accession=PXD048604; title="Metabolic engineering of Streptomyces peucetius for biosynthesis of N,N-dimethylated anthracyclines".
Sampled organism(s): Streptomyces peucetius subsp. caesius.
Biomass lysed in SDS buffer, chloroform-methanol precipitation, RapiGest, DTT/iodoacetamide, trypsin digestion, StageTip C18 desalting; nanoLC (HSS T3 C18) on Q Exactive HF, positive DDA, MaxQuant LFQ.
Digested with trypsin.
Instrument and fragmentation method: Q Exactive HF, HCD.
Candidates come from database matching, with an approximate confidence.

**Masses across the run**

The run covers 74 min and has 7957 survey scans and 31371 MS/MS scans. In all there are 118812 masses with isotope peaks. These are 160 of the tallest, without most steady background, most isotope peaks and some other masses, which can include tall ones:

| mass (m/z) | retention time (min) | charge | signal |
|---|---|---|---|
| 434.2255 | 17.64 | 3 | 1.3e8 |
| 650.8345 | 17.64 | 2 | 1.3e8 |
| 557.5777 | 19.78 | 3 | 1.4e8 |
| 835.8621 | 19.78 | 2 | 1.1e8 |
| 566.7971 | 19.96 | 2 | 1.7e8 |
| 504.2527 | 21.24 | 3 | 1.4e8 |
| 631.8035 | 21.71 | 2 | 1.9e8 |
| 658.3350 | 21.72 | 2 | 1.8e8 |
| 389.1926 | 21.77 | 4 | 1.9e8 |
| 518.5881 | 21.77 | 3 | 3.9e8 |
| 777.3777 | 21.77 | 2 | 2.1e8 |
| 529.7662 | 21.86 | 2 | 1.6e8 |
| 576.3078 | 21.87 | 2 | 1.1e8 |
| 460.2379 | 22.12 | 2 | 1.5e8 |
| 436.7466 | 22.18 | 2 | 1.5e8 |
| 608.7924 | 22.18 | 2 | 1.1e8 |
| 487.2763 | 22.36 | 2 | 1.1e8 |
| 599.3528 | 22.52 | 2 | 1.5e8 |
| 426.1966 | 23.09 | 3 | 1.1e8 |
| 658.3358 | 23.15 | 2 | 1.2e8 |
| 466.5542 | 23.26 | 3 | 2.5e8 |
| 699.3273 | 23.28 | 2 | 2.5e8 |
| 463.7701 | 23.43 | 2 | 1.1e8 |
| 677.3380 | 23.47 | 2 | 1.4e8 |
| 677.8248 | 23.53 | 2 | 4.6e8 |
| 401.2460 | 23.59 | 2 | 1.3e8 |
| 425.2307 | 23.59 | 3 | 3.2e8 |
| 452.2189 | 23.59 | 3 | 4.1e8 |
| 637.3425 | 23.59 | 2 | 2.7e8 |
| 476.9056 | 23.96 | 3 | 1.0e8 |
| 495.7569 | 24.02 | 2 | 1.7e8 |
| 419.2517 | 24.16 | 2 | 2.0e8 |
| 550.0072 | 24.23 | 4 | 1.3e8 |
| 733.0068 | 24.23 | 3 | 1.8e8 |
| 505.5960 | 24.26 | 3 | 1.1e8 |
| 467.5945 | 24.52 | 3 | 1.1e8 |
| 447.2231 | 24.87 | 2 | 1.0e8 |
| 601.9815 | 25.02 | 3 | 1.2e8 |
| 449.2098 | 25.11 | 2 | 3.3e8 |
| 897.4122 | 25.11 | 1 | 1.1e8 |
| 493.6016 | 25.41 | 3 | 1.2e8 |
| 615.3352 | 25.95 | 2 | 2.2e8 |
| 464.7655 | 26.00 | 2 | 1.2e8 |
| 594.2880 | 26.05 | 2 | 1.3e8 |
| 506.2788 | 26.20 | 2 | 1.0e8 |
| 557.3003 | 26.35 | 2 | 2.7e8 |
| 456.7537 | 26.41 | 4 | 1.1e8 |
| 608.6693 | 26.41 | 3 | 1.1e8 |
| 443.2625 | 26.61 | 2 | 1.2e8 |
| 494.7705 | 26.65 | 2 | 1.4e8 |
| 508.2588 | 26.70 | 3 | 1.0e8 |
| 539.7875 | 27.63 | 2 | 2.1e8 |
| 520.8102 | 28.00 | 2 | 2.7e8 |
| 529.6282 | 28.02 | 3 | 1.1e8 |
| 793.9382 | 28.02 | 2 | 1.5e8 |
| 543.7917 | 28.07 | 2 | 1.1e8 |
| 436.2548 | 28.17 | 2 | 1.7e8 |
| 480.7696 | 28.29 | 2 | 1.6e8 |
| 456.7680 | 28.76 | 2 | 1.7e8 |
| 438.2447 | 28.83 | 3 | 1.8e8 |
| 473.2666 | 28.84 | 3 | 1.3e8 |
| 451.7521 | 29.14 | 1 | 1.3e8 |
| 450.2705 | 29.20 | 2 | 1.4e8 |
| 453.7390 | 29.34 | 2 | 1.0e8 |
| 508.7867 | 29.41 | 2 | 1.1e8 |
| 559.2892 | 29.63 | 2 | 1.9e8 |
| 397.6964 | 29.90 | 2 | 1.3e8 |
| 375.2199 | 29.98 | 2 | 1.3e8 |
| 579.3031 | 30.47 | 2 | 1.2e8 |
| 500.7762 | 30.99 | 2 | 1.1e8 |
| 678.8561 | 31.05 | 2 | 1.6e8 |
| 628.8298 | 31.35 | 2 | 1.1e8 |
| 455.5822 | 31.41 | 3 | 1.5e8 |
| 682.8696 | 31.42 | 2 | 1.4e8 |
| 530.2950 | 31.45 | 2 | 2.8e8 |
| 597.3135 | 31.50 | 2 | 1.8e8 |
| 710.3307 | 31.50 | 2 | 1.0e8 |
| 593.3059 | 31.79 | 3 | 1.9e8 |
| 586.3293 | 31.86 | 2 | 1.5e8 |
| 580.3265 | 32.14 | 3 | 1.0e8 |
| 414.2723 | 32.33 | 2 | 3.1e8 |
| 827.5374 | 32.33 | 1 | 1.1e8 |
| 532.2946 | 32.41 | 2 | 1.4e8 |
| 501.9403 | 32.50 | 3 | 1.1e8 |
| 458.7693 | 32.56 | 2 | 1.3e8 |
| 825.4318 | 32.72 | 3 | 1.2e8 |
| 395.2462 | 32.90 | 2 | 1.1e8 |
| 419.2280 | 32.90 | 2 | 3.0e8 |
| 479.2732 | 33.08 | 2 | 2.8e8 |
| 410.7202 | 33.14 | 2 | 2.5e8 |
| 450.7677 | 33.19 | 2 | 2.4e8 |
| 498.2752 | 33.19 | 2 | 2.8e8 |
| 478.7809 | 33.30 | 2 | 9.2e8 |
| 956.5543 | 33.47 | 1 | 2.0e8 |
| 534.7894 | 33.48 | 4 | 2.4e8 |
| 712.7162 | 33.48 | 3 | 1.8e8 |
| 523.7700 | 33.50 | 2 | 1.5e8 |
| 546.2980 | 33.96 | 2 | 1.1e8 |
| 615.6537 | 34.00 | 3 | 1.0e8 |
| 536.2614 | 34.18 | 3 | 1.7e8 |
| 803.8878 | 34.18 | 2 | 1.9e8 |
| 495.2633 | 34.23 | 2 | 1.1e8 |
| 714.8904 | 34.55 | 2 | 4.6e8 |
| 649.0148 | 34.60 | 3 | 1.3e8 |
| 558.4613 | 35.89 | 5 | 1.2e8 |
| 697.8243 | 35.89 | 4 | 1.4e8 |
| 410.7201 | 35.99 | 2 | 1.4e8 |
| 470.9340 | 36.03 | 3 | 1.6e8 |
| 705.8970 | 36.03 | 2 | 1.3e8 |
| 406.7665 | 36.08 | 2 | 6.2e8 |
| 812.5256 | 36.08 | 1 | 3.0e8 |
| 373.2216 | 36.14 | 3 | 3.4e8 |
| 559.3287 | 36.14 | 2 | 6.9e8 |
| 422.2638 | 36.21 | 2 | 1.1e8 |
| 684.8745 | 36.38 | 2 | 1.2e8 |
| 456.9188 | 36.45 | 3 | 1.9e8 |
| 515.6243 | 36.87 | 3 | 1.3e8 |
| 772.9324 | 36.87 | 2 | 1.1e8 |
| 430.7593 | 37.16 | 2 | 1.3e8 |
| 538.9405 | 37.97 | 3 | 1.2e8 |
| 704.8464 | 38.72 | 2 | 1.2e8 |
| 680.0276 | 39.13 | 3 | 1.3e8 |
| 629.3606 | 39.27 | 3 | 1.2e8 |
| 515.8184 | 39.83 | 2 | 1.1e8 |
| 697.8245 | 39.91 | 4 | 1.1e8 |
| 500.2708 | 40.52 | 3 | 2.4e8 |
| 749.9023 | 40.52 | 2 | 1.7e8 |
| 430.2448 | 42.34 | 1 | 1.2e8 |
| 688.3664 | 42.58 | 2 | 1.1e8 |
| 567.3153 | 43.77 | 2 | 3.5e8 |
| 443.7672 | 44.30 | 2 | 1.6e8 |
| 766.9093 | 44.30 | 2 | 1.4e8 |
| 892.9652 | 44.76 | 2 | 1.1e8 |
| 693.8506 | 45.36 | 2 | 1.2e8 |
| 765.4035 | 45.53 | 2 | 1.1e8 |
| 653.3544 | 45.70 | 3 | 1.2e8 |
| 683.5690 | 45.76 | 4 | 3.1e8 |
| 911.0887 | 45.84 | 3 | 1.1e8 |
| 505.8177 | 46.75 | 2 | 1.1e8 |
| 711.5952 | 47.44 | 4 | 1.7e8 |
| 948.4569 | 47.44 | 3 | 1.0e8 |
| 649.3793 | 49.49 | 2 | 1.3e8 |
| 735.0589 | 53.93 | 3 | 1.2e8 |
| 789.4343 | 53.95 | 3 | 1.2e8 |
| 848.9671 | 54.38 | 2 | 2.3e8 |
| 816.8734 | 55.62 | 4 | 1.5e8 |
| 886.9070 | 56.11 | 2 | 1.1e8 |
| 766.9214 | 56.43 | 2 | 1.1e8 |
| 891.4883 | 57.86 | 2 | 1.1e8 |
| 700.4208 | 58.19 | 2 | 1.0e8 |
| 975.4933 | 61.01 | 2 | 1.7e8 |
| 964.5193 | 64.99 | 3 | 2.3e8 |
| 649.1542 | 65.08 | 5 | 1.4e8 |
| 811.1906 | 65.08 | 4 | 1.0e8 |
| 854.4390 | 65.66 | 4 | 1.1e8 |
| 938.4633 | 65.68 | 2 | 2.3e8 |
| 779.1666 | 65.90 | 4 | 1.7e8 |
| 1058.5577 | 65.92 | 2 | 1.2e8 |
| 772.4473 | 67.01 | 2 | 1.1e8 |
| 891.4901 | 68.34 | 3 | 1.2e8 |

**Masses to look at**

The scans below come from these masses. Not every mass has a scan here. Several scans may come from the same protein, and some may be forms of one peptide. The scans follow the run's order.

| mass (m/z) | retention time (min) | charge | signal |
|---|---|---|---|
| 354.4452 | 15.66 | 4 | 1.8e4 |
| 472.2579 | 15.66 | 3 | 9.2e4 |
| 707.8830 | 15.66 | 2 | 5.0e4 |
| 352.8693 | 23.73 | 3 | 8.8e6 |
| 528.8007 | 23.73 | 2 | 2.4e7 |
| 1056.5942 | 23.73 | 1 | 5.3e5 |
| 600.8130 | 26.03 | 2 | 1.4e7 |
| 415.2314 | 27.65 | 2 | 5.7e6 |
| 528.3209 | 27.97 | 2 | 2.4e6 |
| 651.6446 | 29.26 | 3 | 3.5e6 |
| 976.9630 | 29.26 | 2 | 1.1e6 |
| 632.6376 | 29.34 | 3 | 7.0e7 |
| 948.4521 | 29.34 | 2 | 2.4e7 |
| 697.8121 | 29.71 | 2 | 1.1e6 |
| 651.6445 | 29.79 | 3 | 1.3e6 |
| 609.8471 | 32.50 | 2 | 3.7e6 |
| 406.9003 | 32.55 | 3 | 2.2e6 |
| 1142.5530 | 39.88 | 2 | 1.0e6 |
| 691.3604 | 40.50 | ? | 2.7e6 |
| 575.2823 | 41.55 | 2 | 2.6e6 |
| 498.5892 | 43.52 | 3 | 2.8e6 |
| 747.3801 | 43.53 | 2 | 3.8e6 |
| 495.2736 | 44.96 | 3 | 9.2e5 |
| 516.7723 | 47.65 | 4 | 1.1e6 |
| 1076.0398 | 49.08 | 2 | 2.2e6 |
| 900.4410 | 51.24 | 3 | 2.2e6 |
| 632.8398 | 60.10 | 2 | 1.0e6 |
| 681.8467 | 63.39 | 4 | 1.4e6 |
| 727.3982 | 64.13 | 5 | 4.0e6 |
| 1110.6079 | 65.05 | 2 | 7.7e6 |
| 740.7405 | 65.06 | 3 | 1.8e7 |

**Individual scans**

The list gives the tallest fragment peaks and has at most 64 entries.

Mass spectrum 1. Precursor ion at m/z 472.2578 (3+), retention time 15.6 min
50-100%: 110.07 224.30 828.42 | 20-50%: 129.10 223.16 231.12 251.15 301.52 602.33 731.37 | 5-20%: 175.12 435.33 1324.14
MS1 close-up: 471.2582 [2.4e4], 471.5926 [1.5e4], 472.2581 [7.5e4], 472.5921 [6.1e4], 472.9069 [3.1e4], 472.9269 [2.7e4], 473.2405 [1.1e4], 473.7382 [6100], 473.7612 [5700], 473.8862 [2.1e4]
Ion assignments:
175.12 y1+ +R
602.33 y5+
731.37 y6+ +E
828.42 y7+ +P
251.15 b2+ +HL
223.16 a2+
110.07 Imm-H
Ranked matches:
  HLAKHPEAVQER [probable, 90%]

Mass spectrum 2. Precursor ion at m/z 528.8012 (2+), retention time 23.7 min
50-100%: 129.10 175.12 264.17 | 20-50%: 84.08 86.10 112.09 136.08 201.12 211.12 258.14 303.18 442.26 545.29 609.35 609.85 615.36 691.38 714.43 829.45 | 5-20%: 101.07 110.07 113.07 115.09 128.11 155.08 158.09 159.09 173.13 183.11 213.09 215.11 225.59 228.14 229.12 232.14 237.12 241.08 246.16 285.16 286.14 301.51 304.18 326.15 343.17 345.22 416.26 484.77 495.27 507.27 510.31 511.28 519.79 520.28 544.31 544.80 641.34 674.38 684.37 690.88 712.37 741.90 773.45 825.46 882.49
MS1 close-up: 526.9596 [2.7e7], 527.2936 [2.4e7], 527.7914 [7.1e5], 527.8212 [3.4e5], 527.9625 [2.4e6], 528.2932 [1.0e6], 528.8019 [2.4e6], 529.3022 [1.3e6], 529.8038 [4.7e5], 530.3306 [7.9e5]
Ion assignments:
175.12 y1+ +R
232.14 y2+ +G
345.22 y3+ +L
416.26 y4+ +A
615.36 y6+ +AQ
714.43 y7+ +V
829.45 y8+ +D
228.14 b2+ +AR
343.17 b3+ +D
641.34 b6+ +VAQ
712.37 b7+ +A
825.46 b8+ +L
882.49 b9+ +G
158.09 y1-NH3+
215.11 y2-NH3+
484.77 y9-NH3++
211.12 b2-NH3+
326.15 b3-NH3+
495.27 b5-H2O+
519.79 precursor-H2O++
520.28 precursor-NH3++
286.14 int. DVA
86.10 Imm-L/I
101.07 Imm-Q
112.09 Imm-R-NH3
Ranked matches:
  ARDVAQALGR [confident, 99%]

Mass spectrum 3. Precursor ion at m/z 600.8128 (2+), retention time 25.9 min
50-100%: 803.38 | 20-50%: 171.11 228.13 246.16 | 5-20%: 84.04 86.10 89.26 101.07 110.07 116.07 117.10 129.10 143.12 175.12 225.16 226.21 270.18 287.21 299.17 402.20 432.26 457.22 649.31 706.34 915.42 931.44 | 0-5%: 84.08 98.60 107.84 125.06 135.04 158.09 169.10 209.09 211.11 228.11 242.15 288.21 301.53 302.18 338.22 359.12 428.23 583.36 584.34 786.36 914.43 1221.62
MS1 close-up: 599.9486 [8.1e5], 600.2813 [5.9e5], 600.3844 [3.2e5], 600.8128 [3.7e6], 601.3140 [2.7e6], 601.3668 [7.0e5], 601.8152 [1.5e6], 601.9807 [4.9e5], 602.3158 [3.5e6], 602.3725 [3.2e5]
Ion assignments:
175.12 y1+ +R
288.21 y2+ +L
432.26 y4+ +SG
649.31 y6+ +GC[Carbamidomethyl]
706.34 y7+ +G
803.38 y8+ +P
402.20 y8++
931.44 y9+ +Q
171.11 b2+ +VA
270.18 b3+ +V
158.09 y1-NH3+
786.36 y8-NH3+
457.22 y9-H2O++
143.12 a2+
228.13 int. VQ
299.17 int. AVQ
84.04 Imm-Q-NH3
86.10 Imm-L/I
101.07 Imm-Q
Ranked matches:
  VAVQPGGC[Carbamidomethyl]SGLR [confident, 99%]

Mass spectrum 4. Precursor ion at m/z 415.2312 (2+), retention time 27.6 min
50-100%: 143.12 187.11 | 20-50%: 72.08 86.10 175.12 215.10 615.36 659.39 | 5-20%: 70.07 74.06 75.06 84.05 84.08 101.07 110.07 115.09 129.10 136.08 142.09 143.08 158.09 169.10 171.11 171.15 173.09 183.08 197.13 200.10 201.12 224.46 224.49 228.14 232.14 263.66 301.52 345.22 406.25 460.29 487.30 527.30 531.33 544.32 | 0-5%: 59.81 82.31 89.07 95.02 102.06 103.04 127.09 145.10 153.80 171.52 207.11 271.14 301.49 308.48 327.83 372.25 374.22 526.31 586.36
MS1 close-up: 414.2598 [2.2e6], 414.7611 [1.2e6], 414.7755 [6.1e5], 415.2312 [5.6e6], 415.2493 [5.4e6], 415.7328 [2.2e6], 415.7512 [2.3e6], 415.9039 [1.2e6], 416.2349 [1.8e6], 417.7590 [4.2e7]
Compared with scan 2, this peptide measures about 227.14 Da lighter. Shared peaks include that scan's y1+, y2+, y3+ and y6+.
Ion assignments:
175.12 y1+ +R
232.14 y2+ +G
345.22 y3+ +L
544.32 y5+ +QA
615.36 y6+ +A
215.10 b2+ +DV
158.09 y1-NH3+
527.30 y5-NH3+
187.11 a2+
200.10 int. AQ
72.08 Imm-V
84.05 Imm-Q-NH3
86.10 Imm-L/I
101.07 Imm-Q
Ranked matches:
  DVAQALGR [likely, 75%]
Probable second peptide in the scan: GIGAATAIR [z=2] - b2+ 171.11, b3+ 228.14, y4+ 460.29, y5+ 531.33, y7+ 659.39

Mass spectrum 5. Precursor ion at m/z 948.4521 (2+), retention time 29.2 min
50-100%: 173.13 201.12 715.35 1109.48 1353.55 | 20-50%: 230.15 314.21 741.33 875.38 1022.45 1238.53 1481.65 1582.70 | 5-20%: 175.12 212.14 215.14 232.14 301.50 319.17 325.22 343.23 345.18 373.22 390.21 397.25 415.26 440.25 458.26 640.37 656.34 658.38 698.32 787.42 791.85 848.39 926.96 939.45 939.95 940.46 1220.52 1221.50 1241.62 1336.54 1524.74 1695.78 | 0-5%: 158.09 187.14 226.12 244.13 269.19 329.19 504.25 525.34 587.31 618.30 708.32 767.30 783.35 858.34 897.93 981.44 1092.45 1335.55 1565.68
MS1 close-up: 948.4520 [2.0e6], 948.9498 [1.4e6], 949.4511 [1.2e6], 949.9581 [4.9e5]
Ion assignments:
175.12 y1+ +R
232.14 y2+ +G
319.17 y3+ +S
390.21 y4+ +A
504.25 y5+ +N
618.30 y6+ +N
715.35 y7+ +P
875.38 y8+ +C[Carbamidomethyl]
1022.45 y9+ +F
1109.48 y10+ +S
1238.53 y11+ +E
1353.55 y12+ +D
1481.65 y13+ +K
741.33 y13++
1582.70 y14+ +T
791.85 y14++
1695.78 y15+ +L
848.39 y15++
897.93 y16++ +V
201.12 b2+ +TV
314.21 b3+ +L
415.26 b4+ +T
658.38 b6+ +KD
787.42 b7+ +E
158.09 y1-NH3+
698.32 y7-NH3+
1092.45 y10-NH3+
1220.52 y11-H2O+
1221.50 y11-NH3+
1335.55 y12-H2O+
1565.68 y14-NH3+
397.25 b4-H2O+
525.34 b5-H2O+
640.37 b6-H2O+
173.13 a2+
939.45 precursor-H2O++
187.14 int. LT-CO
212.14 int. TK-H2O
215.14 int. LT
230.15 int. TK
244.13 int. KD
325.22 int. LTK-H2O
343.23 int. LTK
345.18 int. TKD
458.26 int. LTKD
939.95 precursor-H2O++ 13C
940.46 precursor-H2O++ 13C2
Ranked matches:
  TVLTKDESFC[Carbamidomethyl]PNNASGR [confident, 99%]
Probable second peptide in the scan: RAVELGGSVENEPADTPR [z=2] - y3+ 373.22, y6+ 656.34, b12+ 1241.62, b15+ 1524.74

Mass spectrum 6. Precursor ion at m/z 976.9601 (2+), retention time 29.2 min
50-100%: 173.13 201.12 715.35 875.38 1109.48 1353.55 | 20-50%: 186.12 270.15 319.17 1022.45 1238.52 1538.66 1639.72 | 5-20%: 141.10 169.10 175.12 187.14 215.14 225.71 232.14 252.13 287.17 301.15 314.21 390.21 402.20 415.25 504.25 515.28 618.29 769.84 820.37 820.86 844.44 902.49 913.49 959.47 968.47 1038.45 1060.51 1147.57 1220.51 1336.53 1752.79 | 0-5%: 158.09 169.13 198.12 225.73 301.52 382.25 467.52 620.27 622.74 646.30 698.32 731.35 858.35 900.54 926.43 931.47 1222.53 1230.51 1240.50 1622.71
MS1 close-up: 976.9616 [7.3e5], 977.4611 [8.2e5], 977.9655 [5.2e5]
Relative to scan 5, this peptide measures about 57.02 Da heavier. Recurring here: that scan's y5+, y6+, y7+, y8+, y9+, y10+, y11+ and y12+. Moved by the same mass, divided by the ion's charge: scan 5's b7+ to 844.44, y13+ to 1538.66, y13++ to 769.84, y14+ to 1639.72, y14++ to 820.37.
Ion assignments:
175.12 y1+ +R
232.14 y2+ +G
319.17 y3+ +S
390.21 y4+ +A
504.25 y5+ +N
618.29 y6+ +N
715.35 y7+ +P
875.38 y8+ +C[Carbamidomethyl]
1022.45 y9+ +F
1109.48 y10+ +S
1238.52 y11+ +E
1353.55 y12+ +D
1538.66 y13+ +K[Carbamidomethyl]
769.84 y13++
1639.72 y14+ +T
820.37 y14++
1752.79 y15+ +L
926.43 y16++ +V
201.12 b2+ +TV
314.21 b3+ +L
415.25 b4+ +T
844.44 b7+ +K[Carbamidomethyl]DE
931.47 b8+ +S
158.09 y1-NH3+
698.32 y7-NH3+
858.35 y8-NH3+
1220.51 y11-H2O+
1336.53 y12-NH3+
1622.71 y14-NH3+
1060.51 b9-H2O+
173.13 a2+
187.14 int. LT-CO
215.14 int. LT
287.17 int. TK[Carbamidomethyl]
301.15 int. K[Carbamidomethyl]D
402.20 int. TK[Carbamidomethyl]D
515.28 int. LTK[Carbamidomethyl]D
Ranked matches:
  TVLTK[Carbamidomethyl]DESFC[Carbamidomethyl]PNNASGR [probable, 90%]

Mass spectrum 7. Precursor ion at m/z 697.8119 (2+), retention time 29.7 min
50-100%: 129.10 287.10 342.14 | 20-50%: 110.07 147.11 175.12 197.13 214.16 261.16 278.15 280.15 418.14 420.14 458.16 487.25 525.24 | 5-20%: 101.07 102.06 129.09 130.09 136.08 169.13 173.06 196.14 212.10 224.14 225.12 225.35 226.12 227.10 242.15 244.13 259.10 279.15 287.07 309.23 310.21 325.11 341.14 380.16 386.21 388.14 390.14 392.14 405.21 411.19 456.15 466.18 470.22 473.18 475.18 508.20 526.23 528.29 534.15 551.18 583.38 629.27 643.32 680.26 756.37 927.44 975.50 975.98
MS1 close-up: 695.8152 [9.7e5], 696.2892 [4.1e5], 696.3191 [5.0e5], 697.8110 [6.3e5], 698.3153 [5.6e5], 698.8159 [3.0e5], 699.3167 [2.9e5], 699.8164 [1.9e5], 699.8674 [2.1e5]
Ion assignments: none
Ranked matches: no confident match

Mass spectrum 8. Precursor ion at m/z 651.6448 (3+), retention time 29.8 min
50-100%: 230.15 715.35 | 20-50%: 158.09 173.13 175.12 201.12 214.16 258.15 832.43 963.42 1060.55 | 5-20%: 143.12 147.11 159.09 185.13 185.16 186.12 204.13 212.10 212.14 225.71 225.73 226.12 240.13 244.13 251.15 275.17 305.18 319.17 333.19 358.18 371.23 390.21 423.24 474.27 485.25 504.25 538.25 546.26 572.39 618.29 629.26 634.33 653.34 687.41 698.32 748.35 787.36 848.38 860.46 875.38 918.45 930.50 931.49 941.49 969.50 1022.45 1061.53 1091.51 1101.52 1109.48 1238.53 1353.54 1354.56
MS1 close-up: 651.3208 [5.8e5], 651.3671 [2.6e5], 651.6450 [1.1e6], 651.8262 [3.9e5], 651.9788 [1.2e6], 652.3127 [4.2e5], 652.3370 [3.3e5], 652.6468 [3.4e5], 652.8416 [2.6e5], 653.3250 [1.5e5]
The same neutral mass as scan 6, in a different charge state. A modification may sit on another residue here, which would move the fragments between the two sites. The peaks in common include that scan's y5+, y6+, y7+, y8+, y9+, y10+, y11+ and y12+.
Ion assignments:
175.12 y1+ +R
319.17 y3+ +SG
390.21 y4+ +A
504.25 y5+ +N
618.29 y6+ +N
715.35 y7+ +P
358.18 y7++
875.38 y8+ +C[Carbamidomethyl]
1022.45 y9+ +F
1109.48 y10+ +S
1238.53 y11+ +E
1353.54 y12+ +D
848.38 y15++ +LTK
258.15 b2+ +[Carbamidomethyl]-TV
371.23 b3+ +L
931.49 b8+
158.09 y1-NH3+
698.32 y7-NH3+
240.13 b2-H2O+
1060.55 b9-H2O+
1061.53 b9-NH3+
230.15 a2+
212.10 int. PN
244.13 int. KD
Ranked matches:
  [Carbamidomethyl]-TVLTKDESFC[Carbamidomethyl]PNNASGR [likely, 70%]

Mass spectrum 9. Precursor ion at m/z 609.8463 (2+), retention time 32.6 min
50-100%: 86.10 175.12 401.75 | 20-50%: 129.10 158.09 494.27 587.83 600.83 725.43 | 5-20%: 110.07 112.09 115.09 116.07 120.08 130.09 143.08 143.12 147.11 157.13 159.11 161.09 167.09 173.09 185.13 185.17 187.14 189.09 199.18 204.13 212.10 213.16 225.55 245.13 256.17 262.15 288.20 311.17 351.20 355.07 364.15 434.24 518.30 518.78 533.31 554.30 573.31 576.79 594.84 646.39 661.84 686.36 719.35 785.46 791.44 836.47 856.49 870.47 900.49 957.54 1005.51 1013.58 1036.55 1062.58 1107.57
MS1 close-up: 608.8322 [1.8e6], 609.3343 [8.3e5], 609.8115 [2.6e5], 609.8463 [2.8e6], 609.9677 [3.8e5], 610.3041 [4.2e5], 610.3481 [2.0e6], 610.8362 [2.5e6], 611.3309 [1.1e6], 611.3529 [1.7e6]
Ion assignments:
175.12 y1+ +R
262.15 y2+ +S
434.24 y4+ +AT
533.31 y5+ +V
646.39 y6+ +L
401.75 y7++ +R
189.09 b2+ +ST
573.31 b5+ +LDR
785.46 b7+ +LV
856.49 b8+ +A
957.54 b9+ +T
158.09 y1-NH3+
245.13 y2-NH3+
900.49 y8-NH3+
1013.58 y9-NH3+
161.09 a2+
600.83 precursor-H2O++
173.09 int. AT
185.17 int. LV-CO
213.16 int. LV
86.10 Imm-L/I
112.09 Imm-R-NH3
Ranked matches:
  STLDRLVATSR [confident, 99%]

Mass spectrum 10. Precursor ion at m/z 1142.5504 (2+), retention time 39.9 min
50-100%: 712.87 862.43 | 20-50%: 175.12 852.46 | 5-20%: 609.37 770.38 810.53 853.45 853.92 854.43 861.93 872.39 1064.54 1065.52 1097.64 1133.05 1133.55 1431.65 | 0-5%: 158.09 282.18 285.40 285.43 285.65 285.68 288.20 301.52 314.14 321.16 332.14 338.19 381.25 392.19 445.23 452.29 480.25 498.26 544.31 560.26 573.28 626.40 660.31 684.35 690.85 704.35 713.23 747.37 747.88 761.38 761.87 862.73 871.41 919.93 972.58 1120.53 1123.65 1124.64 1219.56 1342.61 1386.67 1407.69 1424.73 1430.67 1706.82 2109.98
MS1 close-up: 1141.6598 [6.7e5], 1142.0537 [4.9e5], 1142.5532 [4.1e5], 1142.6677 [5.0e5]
Ion assignments:
175.12 y1+ +R
338.19 y2+ +Y
480.25 y4+ +AA
852.46 y8+
1064.54 y10+ +PD
684.35 y12++ +FR
1424.73 y13+ +G
712.87 y13++
770.38 y14++ +N[Deamidated]
862.43 y16++ +PS
919.93 y17++ +D
445.23 b4+
560.26 b5+ +D
1219.56 b11+
1431.65 b13+ +PD
158.09 y1-NH3+
321.16 y2-NH3+
392.19 y3-NH3+
1407.69 y13-NH3+
704.35 y13-NH3++
761.38 y14-H2O++
761.87 y14-NH3++
1706.82 y16-NH3+
853.92 y16-NH3++
1133.05 precursor-H2O++
1133.55 precursor-NH3++
314.14 int. PDT
332.14 int. TTE
660.31 int. PSN[Deamidated]GFR
Ranked matches:
  ITTEDPSN[Deamidated]GFRPDTGTIAAYR via the M+1 peak [probable, 90%]

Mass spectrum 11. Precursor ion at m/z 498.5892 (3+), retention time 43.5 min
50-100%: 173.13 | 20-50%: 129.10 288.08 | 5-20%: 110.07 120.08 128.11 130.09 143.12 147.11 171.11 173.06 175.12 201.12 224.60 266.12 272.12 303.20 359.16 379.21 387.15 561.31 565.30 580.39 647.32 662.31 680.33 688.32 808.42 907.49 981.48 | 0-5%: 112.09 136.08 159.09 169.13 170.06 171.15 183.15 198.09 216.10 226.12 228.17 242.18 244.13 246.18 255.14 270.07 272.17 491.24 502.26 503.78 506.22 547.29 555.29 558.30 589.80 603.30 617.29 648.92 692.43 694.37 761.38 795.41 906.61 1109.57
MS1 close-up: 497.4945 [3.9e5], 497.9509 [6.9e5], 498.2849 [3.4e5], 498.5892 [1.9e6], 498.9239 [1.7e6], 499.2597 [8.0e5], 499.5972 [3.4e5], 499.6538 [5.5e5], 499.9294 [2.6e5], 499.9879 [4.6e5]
Ion assignments:
147.11 y1+ +K
246.18 y2+ +V
303.20 y3+ +G
565.30 y5+ +FD
680.33 y6+ +D
808.42 y7+ +K
907.49 y8+ +V
503.78 y9++ +V
589.80 y11++ +GD
647.32 y12++ +D
201.12 b2+ +SL
129.10 y1-H2O+
130.09 y1-NH3+
228.17 y2-H2O+
547.29 y5-H2O+
662.31 y6-H2O+
173.13 a2+
173.06 int. DG
244.13 int. KD
272.12 int. GDV
288.08 int. DGD
387.15 int. DGDV
506.22 int. KDFD
120.08 Imm-F
Ranked matches:
  SLDGDVVKDFDGVK [confident, 99%]

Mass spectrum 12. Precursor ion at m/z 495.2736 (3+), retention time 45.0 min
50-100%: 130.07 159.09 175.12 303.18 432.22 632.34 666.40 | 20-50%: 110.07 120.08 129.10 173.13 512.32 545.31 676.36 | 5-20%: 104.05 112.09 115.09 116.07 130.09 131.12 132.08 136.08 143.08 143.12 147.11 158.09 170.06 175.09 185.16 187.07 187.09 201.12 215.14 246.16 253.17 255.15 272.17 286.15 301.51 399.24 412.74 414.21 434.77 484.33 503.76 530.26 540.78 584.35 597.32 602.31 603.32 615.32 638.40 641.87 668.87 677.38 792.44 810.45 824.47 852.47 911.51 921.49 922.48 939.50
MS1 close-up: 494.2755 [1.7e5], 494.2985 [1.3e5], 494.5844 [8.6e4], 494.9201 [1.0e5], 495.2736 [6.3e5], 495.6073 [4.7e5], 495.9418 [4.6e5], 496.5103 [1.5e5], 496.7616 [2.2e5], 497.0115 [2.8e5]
Ion assignments:
175.12 y1+ +R
246.16 y2+ +A
303.18 y3+ +G
432.22 y4+ +E
545.31 y5+ +L
632.34 y6+ +S
399.24 b3+ +LRE
512.32 b4+ +L
666.40 b6+ +PG
852.47 b7+ +W
939.50 b8+ +S
158.09 y1-NH3+
286.15 y3-NH3+
414.21 y4-H2O+
253.17 b2-NH3+
921.49 b8-H2O+
922.48 b8-NH3+
484.33 a4+
638.40 a6+
911.51 a8+
173.13 int. SL-CO
187.07 int. EG
201.12 int. SL
112.09 Imm-R-NH3
159.09 Imm-W
Ranked matches:
  LRELPGWSLEGAR [confident, 99%]

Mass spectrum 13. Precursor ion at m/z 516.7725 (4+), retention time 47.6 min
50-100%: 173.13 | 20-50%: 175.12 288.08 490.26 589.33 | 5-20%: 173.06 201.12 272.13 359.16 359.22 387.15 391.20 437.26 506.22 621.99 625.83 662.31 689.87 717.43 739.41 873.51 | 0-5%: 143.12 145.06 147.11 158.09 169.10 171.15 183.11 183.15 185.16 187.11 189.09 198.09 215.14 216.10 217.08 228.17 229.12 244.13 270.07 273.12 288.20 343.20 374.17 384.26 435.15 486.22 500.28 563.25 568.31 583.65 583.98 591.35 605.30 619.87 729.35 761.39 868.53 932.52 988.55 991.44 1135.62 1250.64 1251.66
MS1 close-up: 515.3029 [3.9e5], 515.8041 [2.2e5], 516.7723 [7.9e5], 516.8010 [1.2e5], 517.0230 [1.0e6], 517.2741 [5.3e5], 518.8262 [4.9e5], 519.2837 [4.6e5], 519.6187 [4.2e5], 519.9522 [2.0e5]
Against scan 11, the neutral mass is about 570.32 Da heavier. Shared peaks include scan 11's b2+. Moved by the same mass: scan 11's y1+ to 717.43 (y6+ here), y3+ to 873.51 (y8+ here), y5+ to 1135.62 (y10+ here), y6+ to 1250.64 (y11+ here).
Ion assignments:
175.12 y1+ +R
391.20 y3+ +TD
490.26 y4+ +V
589.33 y5+ +V
717.43 y6+ +K
359.22 y6++
873.51 y8+ +GV
437.26 y8++
988.55 y9+ +D
1135.62 y10+ +F
568.31 y10++
1250.64 y11+ +D
625.83 y11++
689.87 y12++ +K
739.41 y13++ +V
583.65 y16+++ +GDV
621.99 y17+++ +D
201.12 b2+ +SL
158.09 y1-NH3+
273.12 y2-NH3+
374.17 y3-NH3+
183.11 b2-H2O+
173.13 a2+
145.06 int. DG-CO
173.06 int. DG
189.09 int. TD-CO
217.08 int. TD
228.17 int. VK
229.12 int. LD
244.13 int. KD
272.13 int. GDV
288.08 int. DGD
343.20 int. VKD
384.26 int. GVKV
387.15 int. DGDV
435.15 int. DFDG
506.22 int. KDFD
Ranked matches:
  SLDGDVVKDFDGVKVVTDR [confident, 99%]

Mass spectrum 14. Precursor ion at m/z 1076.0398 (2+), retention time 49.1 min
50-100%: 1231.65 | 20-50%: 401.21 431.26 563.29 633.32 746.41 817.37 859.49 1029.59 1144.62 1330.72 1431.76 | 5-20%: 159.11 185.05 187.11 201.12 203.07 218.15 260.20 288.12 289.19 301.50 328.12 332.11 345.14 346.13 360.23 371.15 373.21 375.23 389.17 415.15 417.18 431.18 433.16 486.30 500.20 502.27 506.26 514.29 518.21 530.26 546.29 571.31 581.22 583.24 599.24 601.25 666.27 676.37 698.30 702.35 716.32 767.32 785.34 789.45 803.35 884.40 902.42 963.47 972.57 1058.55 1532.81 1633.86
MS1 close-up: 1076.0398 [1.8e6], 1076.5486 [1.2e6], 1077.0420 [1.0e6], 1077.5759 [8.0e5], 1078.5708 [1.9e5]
Ion assignments:
218.15 y2+ +AK
289.19 y3+ +A
360.23 y4+ +A
431.26 y5+ +A
546.29 y6+ +D
633.32 y7+ +S
746.41 y8+ +L
859.49 y9+ +L
972.57 y10+ +I
1029.59 y11+ +G
1144.62 y12+ +D
1231.65 y13+ +S
1330.72 y14+ +V
1431.76 y15+ +T
1532.81 y16+ +T
1633.86 y17+ +T
187.11 b2+ +SV
389.17 b4+ +SD
518.21 b5+ +E
201.12 y2-NH3+
371.15 b4-H2O+
500.20 b5-H2O+
601.25 b6-H2O+
803.35 b8-H2O+
902.42 b9-H2O+
159.11 a2+
185.05 int. SD-H2O
203.07 int. SD
332.11 int. SDE
345.14 int. SDAA
433.16 int. SDET
Ranked matches:
  SVSDETTTVSDGILLSDAAAAK [possible, 50%]
  SVSDETTTVSDGIILSDAAAAK [possible, 50%]
The sequence fits with Ile and with Leu.

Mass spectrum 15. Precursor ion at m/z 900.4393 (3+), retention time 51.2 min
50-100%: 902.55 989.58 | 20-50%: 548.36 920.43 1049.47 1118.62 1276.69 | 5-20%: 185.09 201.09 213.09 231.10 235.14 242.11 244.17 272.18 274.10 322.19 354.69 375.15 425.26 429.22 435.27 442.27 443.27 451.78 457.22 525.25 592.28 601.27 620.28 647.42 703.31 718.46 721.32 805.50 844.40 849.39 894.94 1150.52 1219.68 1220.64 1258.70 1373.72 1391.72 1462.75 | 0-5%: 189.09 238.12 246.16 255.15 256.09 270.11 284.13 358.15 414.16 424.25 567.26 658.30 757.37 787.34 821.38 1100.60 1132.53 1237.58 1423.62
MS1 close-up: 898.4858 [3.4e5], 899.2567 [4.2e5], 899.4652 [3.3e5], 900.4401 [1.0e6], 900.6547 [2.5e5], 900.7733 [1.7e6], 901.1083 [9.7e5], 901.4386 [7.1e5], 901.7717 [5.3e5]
Ion assignments:
322.19 y2+ +FR
435.27 y3+ +L
548.36 y4+ +L
647.42 y5+ +V
718.46 y6+ +A
805.50 y7+ +S
902.55 y8+ +P
451.78 y8++
989.58 y9+ +S
1118.62 y10+ +E
1219.68 y11+ +T
1276.69 y12+ +G
1391.72 y13+ +D
1462.75 y14+ +A
457.22 b4+
620.28 b5+ +Y
721.32 b6+ +T
849.39 b8+ +GA
920.43 b9+ +A
1049.47 b10+ +E
525.25 b10++
1150.52 b11+ +T
1423.62 b14+ +SAD
443.27 y8-NH3++
1100.60 y10-H2O+
1373.72 y13-H2O+
703.31 b6-H2O+
235.14 a2+
429.22 a4+
592.28 a5+
185.09 int. SP
189.09 int. TS
201.09 int. AE
213.09 int. ET-H2O
231.10 int. ET
256.09 int. SAD-H2O
274.10 int. SAD
358.15 int. GHY
375.15 int. TSAD
Ranked matches:
  YVGHYTGAAETSADGTESPSAVLLFR [confident, 99%]

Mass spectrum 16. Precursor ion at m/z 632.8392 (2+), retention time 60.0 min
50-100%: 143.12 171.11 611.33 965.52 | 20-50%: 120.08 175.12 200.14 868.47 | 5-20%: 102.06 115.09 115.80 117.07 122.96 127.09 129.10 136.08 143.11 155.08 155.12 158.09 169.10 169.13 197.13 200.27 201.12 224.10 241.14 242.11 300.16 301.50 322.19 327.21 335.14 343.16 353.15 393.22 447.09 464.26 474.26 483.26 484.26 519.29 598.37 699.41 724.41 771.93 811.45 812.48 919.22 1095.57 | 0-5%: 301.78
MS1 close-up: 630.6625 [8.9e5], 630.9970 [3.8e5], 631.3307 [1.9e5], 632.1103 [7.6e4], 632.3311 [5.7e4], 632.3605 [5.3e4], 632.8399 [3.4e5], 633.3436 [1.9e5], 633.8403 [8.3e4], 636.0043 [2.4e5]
Ion assignments:
175.12 y1+ +R
322.19 y2+ +F
393.22 y3+ +A
464.26 y4+ +A
611.33 y5+ +F
724.41 y6+ +L
811.45 y7+ +S
868.47 y8+ +G
965.52 y9+ +P
483.26 y9++
171.11 b2+ +AV
300.16 b3+ +E
158.09 y1-NH3+
474.26 y9-H2O++
143.12 a2+
127.09 int. PG-CO
155.08 int. PG
201.12 int. SL
224.10 int. PGS-H2O
242.11 int. PGS
102.06 Imm-E
120.08 Imm-F
Ranked matches:
  AVEPGSLFAAFR [confident, 99%]

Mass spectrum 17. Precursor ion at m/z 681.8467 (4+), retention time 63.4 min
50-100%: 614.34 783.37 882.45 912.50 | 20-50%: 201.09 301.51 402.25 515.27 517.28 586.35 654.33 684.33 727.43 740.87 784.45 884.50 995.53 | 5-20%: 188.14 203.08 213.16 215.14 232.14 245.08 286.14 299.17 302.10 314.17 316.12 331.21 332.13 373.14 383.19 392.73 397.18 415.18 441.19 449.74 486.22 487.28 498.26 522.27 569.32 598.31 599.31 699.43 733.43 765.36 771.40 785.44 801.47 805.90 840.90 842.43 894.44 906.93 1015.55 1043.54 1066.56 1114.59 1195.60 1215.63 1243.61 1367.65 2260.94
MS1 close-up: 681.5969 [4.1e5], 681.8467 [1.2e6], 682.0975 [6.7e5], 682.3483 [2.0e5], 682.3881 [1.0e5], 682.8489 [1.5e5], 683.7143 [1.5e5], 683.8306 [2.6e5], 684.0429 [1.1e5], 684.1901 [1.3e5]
Ion assignments:
232.14 y2+ +GR
331.21 y3+ +V
402.25 y4+ +A
517.28 y5+ +D
654.33 y6+ +H
783.37 y7+ +E
882.45 y8+ +V
995.53 y9+ +L
498.26 y9++
1066.56 y10+ +A
1195.60 y11+ +E
598.31 y11++
1367.65 y13+ +GD
684.33 y13++
740.87 y14++ +L
840.90 y16++ +AE
515.27 b4+
614.34 b5+ +V
727.43 b6+ +L
784.45 b7+ +G
392.73 b7++
912.50 b8+ +Q
1043.54 b9+ +M
522.27 b9++
1114.59 b10+ +A
1243.61 b11+ +E
765.36 y7-H2O+
383.19 y7-H2O++
586.35 a5+
699.43 a6+
1015.55 a9+
1215.63 a11+
201.09 int. AE
203.08 int. MA
213.16 int. VL
245.08 int. DE
286.14 int. LGD
299.17 int. LGQ
302.10 int. GDE
314.17 int. AEL
316.12 int. DEA
332.13 int. MAE
373.14 int. GDEA
415.18 int. ELGD
Ranked matches:
  RTWAVLGQMAELGDEALVEHDAVGR via the M+1 peak [confident, 99%]

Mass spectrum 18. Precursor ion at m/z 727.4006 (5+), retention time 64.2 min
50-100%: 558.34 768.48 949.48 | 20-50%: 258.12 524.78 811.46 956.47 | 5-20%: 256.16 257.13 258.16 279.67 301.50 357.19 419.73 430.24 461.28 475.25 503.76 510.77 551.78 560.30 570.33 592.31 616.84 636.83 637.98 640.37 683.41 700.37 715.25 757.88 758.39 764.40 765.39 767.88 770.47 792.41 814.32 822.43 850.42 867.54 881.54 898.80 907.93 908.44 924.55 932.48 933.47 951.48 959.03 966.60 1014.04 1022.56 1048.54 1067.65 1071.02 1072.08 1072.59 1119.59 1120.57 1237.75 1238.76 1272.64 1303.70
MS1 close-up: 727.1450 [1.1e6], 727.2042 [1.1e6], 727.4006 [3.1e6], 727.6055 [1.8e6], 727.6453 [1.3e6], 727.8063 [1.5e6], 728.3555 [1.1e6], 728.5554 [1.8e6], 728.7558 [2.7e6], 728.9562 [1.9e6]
Ion assignments:
461.28 y4+
558.34 y5+ +P
279.67 y5++
768.48 y7+ +PI
867.54 y8+ +V
966.60 y9+ +V
1067.65 y10+ +T
1237.75 y12+ +GL
959.03 y18++
1072.59 y20++ +VQ
256.16 b3+ +IAA
592.31 b7+
764.40 b9+ +TA
949.48 b11+ +GQ
475.25 b11++
1048.54 b12+ +V
524.78 b12++
1119.59 b13+ +A
560.30 b13++
616.84 b14++ +L
1303.70 b15+ +A
551.78 b13-NH3++
1014.04 b21-H2O++
257.13 int. AGQ
258.12 int. AW
357.19 int. AWV
1238.76 y12+ 13C
Ranked matches:
  IAAAHGATAGQVALAWVQQ[Deamidated]QADVHGLTVVPIPGTRK [possible, 45%]
  IAAAHGATAGQVALAWVQQQ[Deamidated]ADVHGLTVVPIPGTRK [unlikely, 35%]
  IAAAHGATAGQVALAWVQ[Deamidated]QQADVHGLTVVPIPGTRK [unlikely, 10%]

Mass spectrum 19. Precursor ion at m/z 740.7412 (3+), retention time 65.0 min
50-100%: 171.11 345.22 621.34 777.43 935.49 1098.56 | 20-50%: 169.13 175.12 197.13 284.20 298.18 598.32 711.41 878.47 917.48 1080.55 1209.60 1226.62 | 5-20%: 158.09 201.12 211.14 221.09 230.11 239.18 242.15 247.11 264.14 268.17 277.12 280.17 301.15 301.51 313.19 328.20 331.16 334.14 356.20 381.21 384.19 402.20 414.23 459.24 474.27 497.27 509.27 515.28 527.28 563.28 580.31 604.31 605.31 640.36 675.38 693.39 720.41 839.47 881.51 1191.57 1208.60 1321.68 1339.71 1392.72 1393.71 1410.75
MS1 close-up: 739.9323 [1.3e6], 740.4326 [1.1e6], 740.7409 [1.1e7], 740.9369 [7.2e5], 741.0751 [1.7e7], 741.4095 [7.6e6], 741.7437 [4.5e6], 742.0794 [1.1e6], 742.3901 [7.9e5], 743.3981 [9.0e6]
Ion assignments:
175.12 y1+ +R
345.22 y3+ +GI
474.27 y4+ +E
621.34 y5+ +F
720.41 y6+ +V
777.43 y7+ +G
878.47 y8+ +T
935.49 y9+ +G
1098.56 y10+ +Y
1226.62 y11+ +Q
1339.71 y12+ +L
1410.75 y13+ +A
171.11 b2+ +AV
284.20 b3+ +L
881.51 b9+
158.09 y1-NH3+
328.20 y3-NH3+
604.31 y5-NH3+
917.48 y9-H2O+
459.24 y9-H2O++
1080.55 y10-H2O+
1208.60 y11-H2O+
1209.60 y11-NH3+
1321.68 y12-H2O+
1392.72 y13-H2O+
1393.71 y13-NH3+
169.13 int. PV-CO
197.13 int. PV
201.12 int. VT
211.14 int. LP
221.09 int. YG
230.11 int. TQ
242.15 int. LQ
277.12 int. FE
280.17 int. PVT-H2O
298.18 int. PVT
301.15 int. TQA
313.19 int. QAL
331.16 int. TTQ
334.14 int. FEG
402.20 int. TTQA
414.23 int. TQAL
527.28 int. PVTTQ
598.32 int. PVTTQA
Ranked matches:
  AVLPVTTQALQYGTGVFEGIR [confident, 99%]

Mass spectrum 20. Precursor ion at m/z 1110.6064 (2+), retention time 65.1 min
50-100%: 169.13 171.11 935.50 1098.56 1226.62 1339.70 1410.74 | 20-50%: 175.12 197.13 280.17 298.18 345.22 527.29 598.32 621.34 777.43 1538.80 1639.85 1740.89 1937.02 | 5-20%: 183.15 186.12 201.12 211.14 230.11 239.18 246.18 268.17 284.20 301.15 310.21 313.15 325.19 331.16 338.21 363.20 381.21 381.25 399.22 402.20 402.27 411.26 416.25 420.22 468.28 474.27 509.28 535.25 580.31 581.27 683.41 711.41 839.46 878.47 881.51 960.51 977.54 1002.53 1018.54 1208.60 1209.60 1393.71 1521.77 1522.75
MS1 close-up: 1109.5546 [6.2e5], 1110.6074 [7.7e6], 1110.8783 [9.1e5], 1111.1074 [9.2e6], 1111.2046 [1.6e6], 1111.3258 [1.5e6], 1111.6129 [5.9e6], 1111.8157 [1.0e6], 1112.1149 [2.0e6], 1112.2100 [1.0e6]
The same neutral mass as scan 19, at another charge and at about the same time. Recurring here: that scan's y5+, y7+, y8+, y9+, y10+, y11+, y12+ and y13+.
Ion assignments:
175.12 y1+ +R
345.22 y3+ +GI
474.27 y4+ +E
621.34 y5+ +F
777.43 y7+ +GV
878.47 y8+ +T
935.50 y9+ +G
1098.56 y10+ +Y
1226.62 y11+ +Q
1339.70 y12+ +L
1410.74 y13+ +A
1538.80 y14+ +Q
1639.85 y15+ +T
1740.89 y16+ +T
1937.02 y18+ +PV
171.11 b2+ +AV
284.20 b3+ +L
381.25 b4+ +P
881.51 b9+
1208.60 y11-H2O+
1209.60 y11-NH3+
1393.71 y13-NH3+
1521.77 y14-NH3+
169.13 int. PV-CO
183.15 int. LP-CO
197.13 int. PV
201.12 int. VT
211.14 int. LP
230.11 int. TQ
280.17 int. PVT-H2O
298.18 int. PVT
301.15 int. TQA
310.21 int. VLP
313.15 int. TTQ-H2O
331.16 int. TTQ
399.22 int. PVTT
402.20 int. TTQA
411.26 int. LPVT
527.29 int. PVTTQ
598.32 int. PVTTQA
Ranked matches:
  AVLPVTTQALQYGTGVFEGIR [confident, 99%]

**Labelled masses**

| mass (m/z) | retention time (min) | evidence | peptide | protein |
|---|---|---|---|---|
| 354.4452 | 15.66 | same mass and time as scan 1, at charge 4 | HLAKHPEAVQER | - |
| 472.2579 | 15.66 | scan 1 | HLAKHPEAVQER | - |
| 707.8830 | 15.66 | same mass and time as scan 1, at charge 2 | HLAKHPEAVQER | - |
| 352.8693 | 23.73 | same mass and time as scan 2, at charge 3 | ARDVAQALGR | Prephenate dehydrogenase (A0ABY6HZU7) |
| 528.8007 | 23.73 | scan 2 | ARDVAQALGR | Prephenate dehydrogenase (A0ABY6HZU7) |
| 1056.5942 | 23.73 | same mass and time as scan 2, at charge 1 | ARDVAQALGR | Prephenate dehydrogenase (A0ABY6HZU7) |
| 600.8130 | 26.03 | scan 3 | VAVQPGGC[Carbamidomethyl]SGLR | Iron-sulfur cluster assembly accessory protein (A0ABY6I3Z3) |
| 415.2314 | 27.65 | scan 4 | DVAQALGR (uncertain) | Prephenate dehydrogenase (A0ABY6HZU7), if the peptide is right |
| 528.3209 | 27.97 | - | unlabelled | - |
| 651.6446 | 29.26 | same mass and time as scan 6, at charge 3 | TVLTK[Carbamidomethyl]DESFC[Carbamidomethyl]PNNASGR | - |
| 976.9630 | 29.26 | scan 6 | TVLTK[Carbamidomethyl]DESFC[Carbamidomethyl]PNNASGR | - |
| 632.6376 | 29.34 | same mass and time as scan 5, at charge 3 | TVLTKDESFC[Carbamidomethyl]PNNASGR | - |
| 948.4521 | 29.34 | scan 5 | TVLTKDESFC[Carbamidomethyl]PNNASGR | - |
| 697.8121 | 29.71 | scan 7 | unlabelled | - |
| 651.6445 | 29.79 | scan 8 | [Carbamidomethyl]-TVLTKDESFC[Carbamidomethyl]PNNASGR (uncertain) | - |
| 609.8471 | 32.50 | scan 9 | STLDRLVATSR | Prephenate dehydrogenase (A0ABY6HZU7) |
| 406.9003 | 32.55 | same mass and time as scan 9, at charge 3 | STLDRLVATSR | Prephenate dehydrogenase (A0ABY6HZU7) |
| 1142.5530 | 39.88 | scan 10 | ITTEDPSN[Deamidated]GFRPDTGTIAAYR via the M+1 peak | - |
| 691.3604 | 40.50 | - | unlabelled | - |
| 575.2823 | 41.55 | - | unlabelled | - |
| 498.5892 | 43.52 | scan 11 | SLDGDVVKDFDGVK | Iron-sulfur cluster assembly accessory protein (A0ABY6I3Z3) |
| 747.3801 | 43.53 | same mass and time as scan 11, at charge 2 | SLDGDVVKDFDGVK | Iron-sulfur cluster assembly accessory protein (A0ABY6I3Z3) |
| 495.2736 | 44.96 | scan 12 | LRELPGWSLEGAR | - |
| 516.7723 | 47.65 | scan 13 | SLDGDVVKDFDGVKVVTDR | Iron-sulfur cluster assembly accessory protein (A0ABY6I3Z3) |
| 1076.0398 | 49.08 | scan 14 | SVSDETTTVSDGILLSDAAAAK (I or L uncertain) | Iron-sulfur cluster assembly accessory protein (A0ABY6I3Z3) |
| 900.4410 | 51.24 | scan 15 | YVGHYTGAAETSADGTESPSAVLLFR | - |
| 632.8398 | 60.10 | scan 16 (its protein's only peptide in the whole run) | AVEPGSLFAAFR | murF (rests on one peptide) |
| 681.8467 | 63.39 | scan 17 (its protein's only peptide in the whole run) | RTWAVLGQMAELGDEALVEHDAVGR via the M+1 peak | murF (rests on one peptide) |
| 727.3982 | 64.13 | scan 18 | IAAAHGATAGQVALAWVQQ[Deamidated]QADVHGLTVVPIPGTRK (uncertain) | - |
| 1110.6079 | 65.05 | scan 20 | AVLPVTTQALQYGTGVFEGIR | - |
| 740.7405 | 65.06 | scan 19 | AVLPVTTQALQYGTGVFEGIR | - |

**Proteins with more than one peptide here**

- Scans 2 and 9: 2 peptides of Prephenate dehydrogenase (OGH68_01265, A0ABY6HZU7). These scans cover residues 203-212 and 224-234 of its 248 residues. Scan 4 may belong here too.
- Scans 3, 11, 13 and 14: 4 peptides of Iron-sulfur cluster assembly accessory protein (OGH68_09495, A0ABY6I3Z3). These scans cover residues 2-23, 40-51 and 60-78 of its 118 residues.
- Scans 16 and 17: 2 peptides of UDP-N-acetylmuramoyl-tripeptide--D-alanyl-D-alanine ligase (murF, A0ABY6I6N1). These scans cover residues 37-48 and 362-386 of its 472 residues.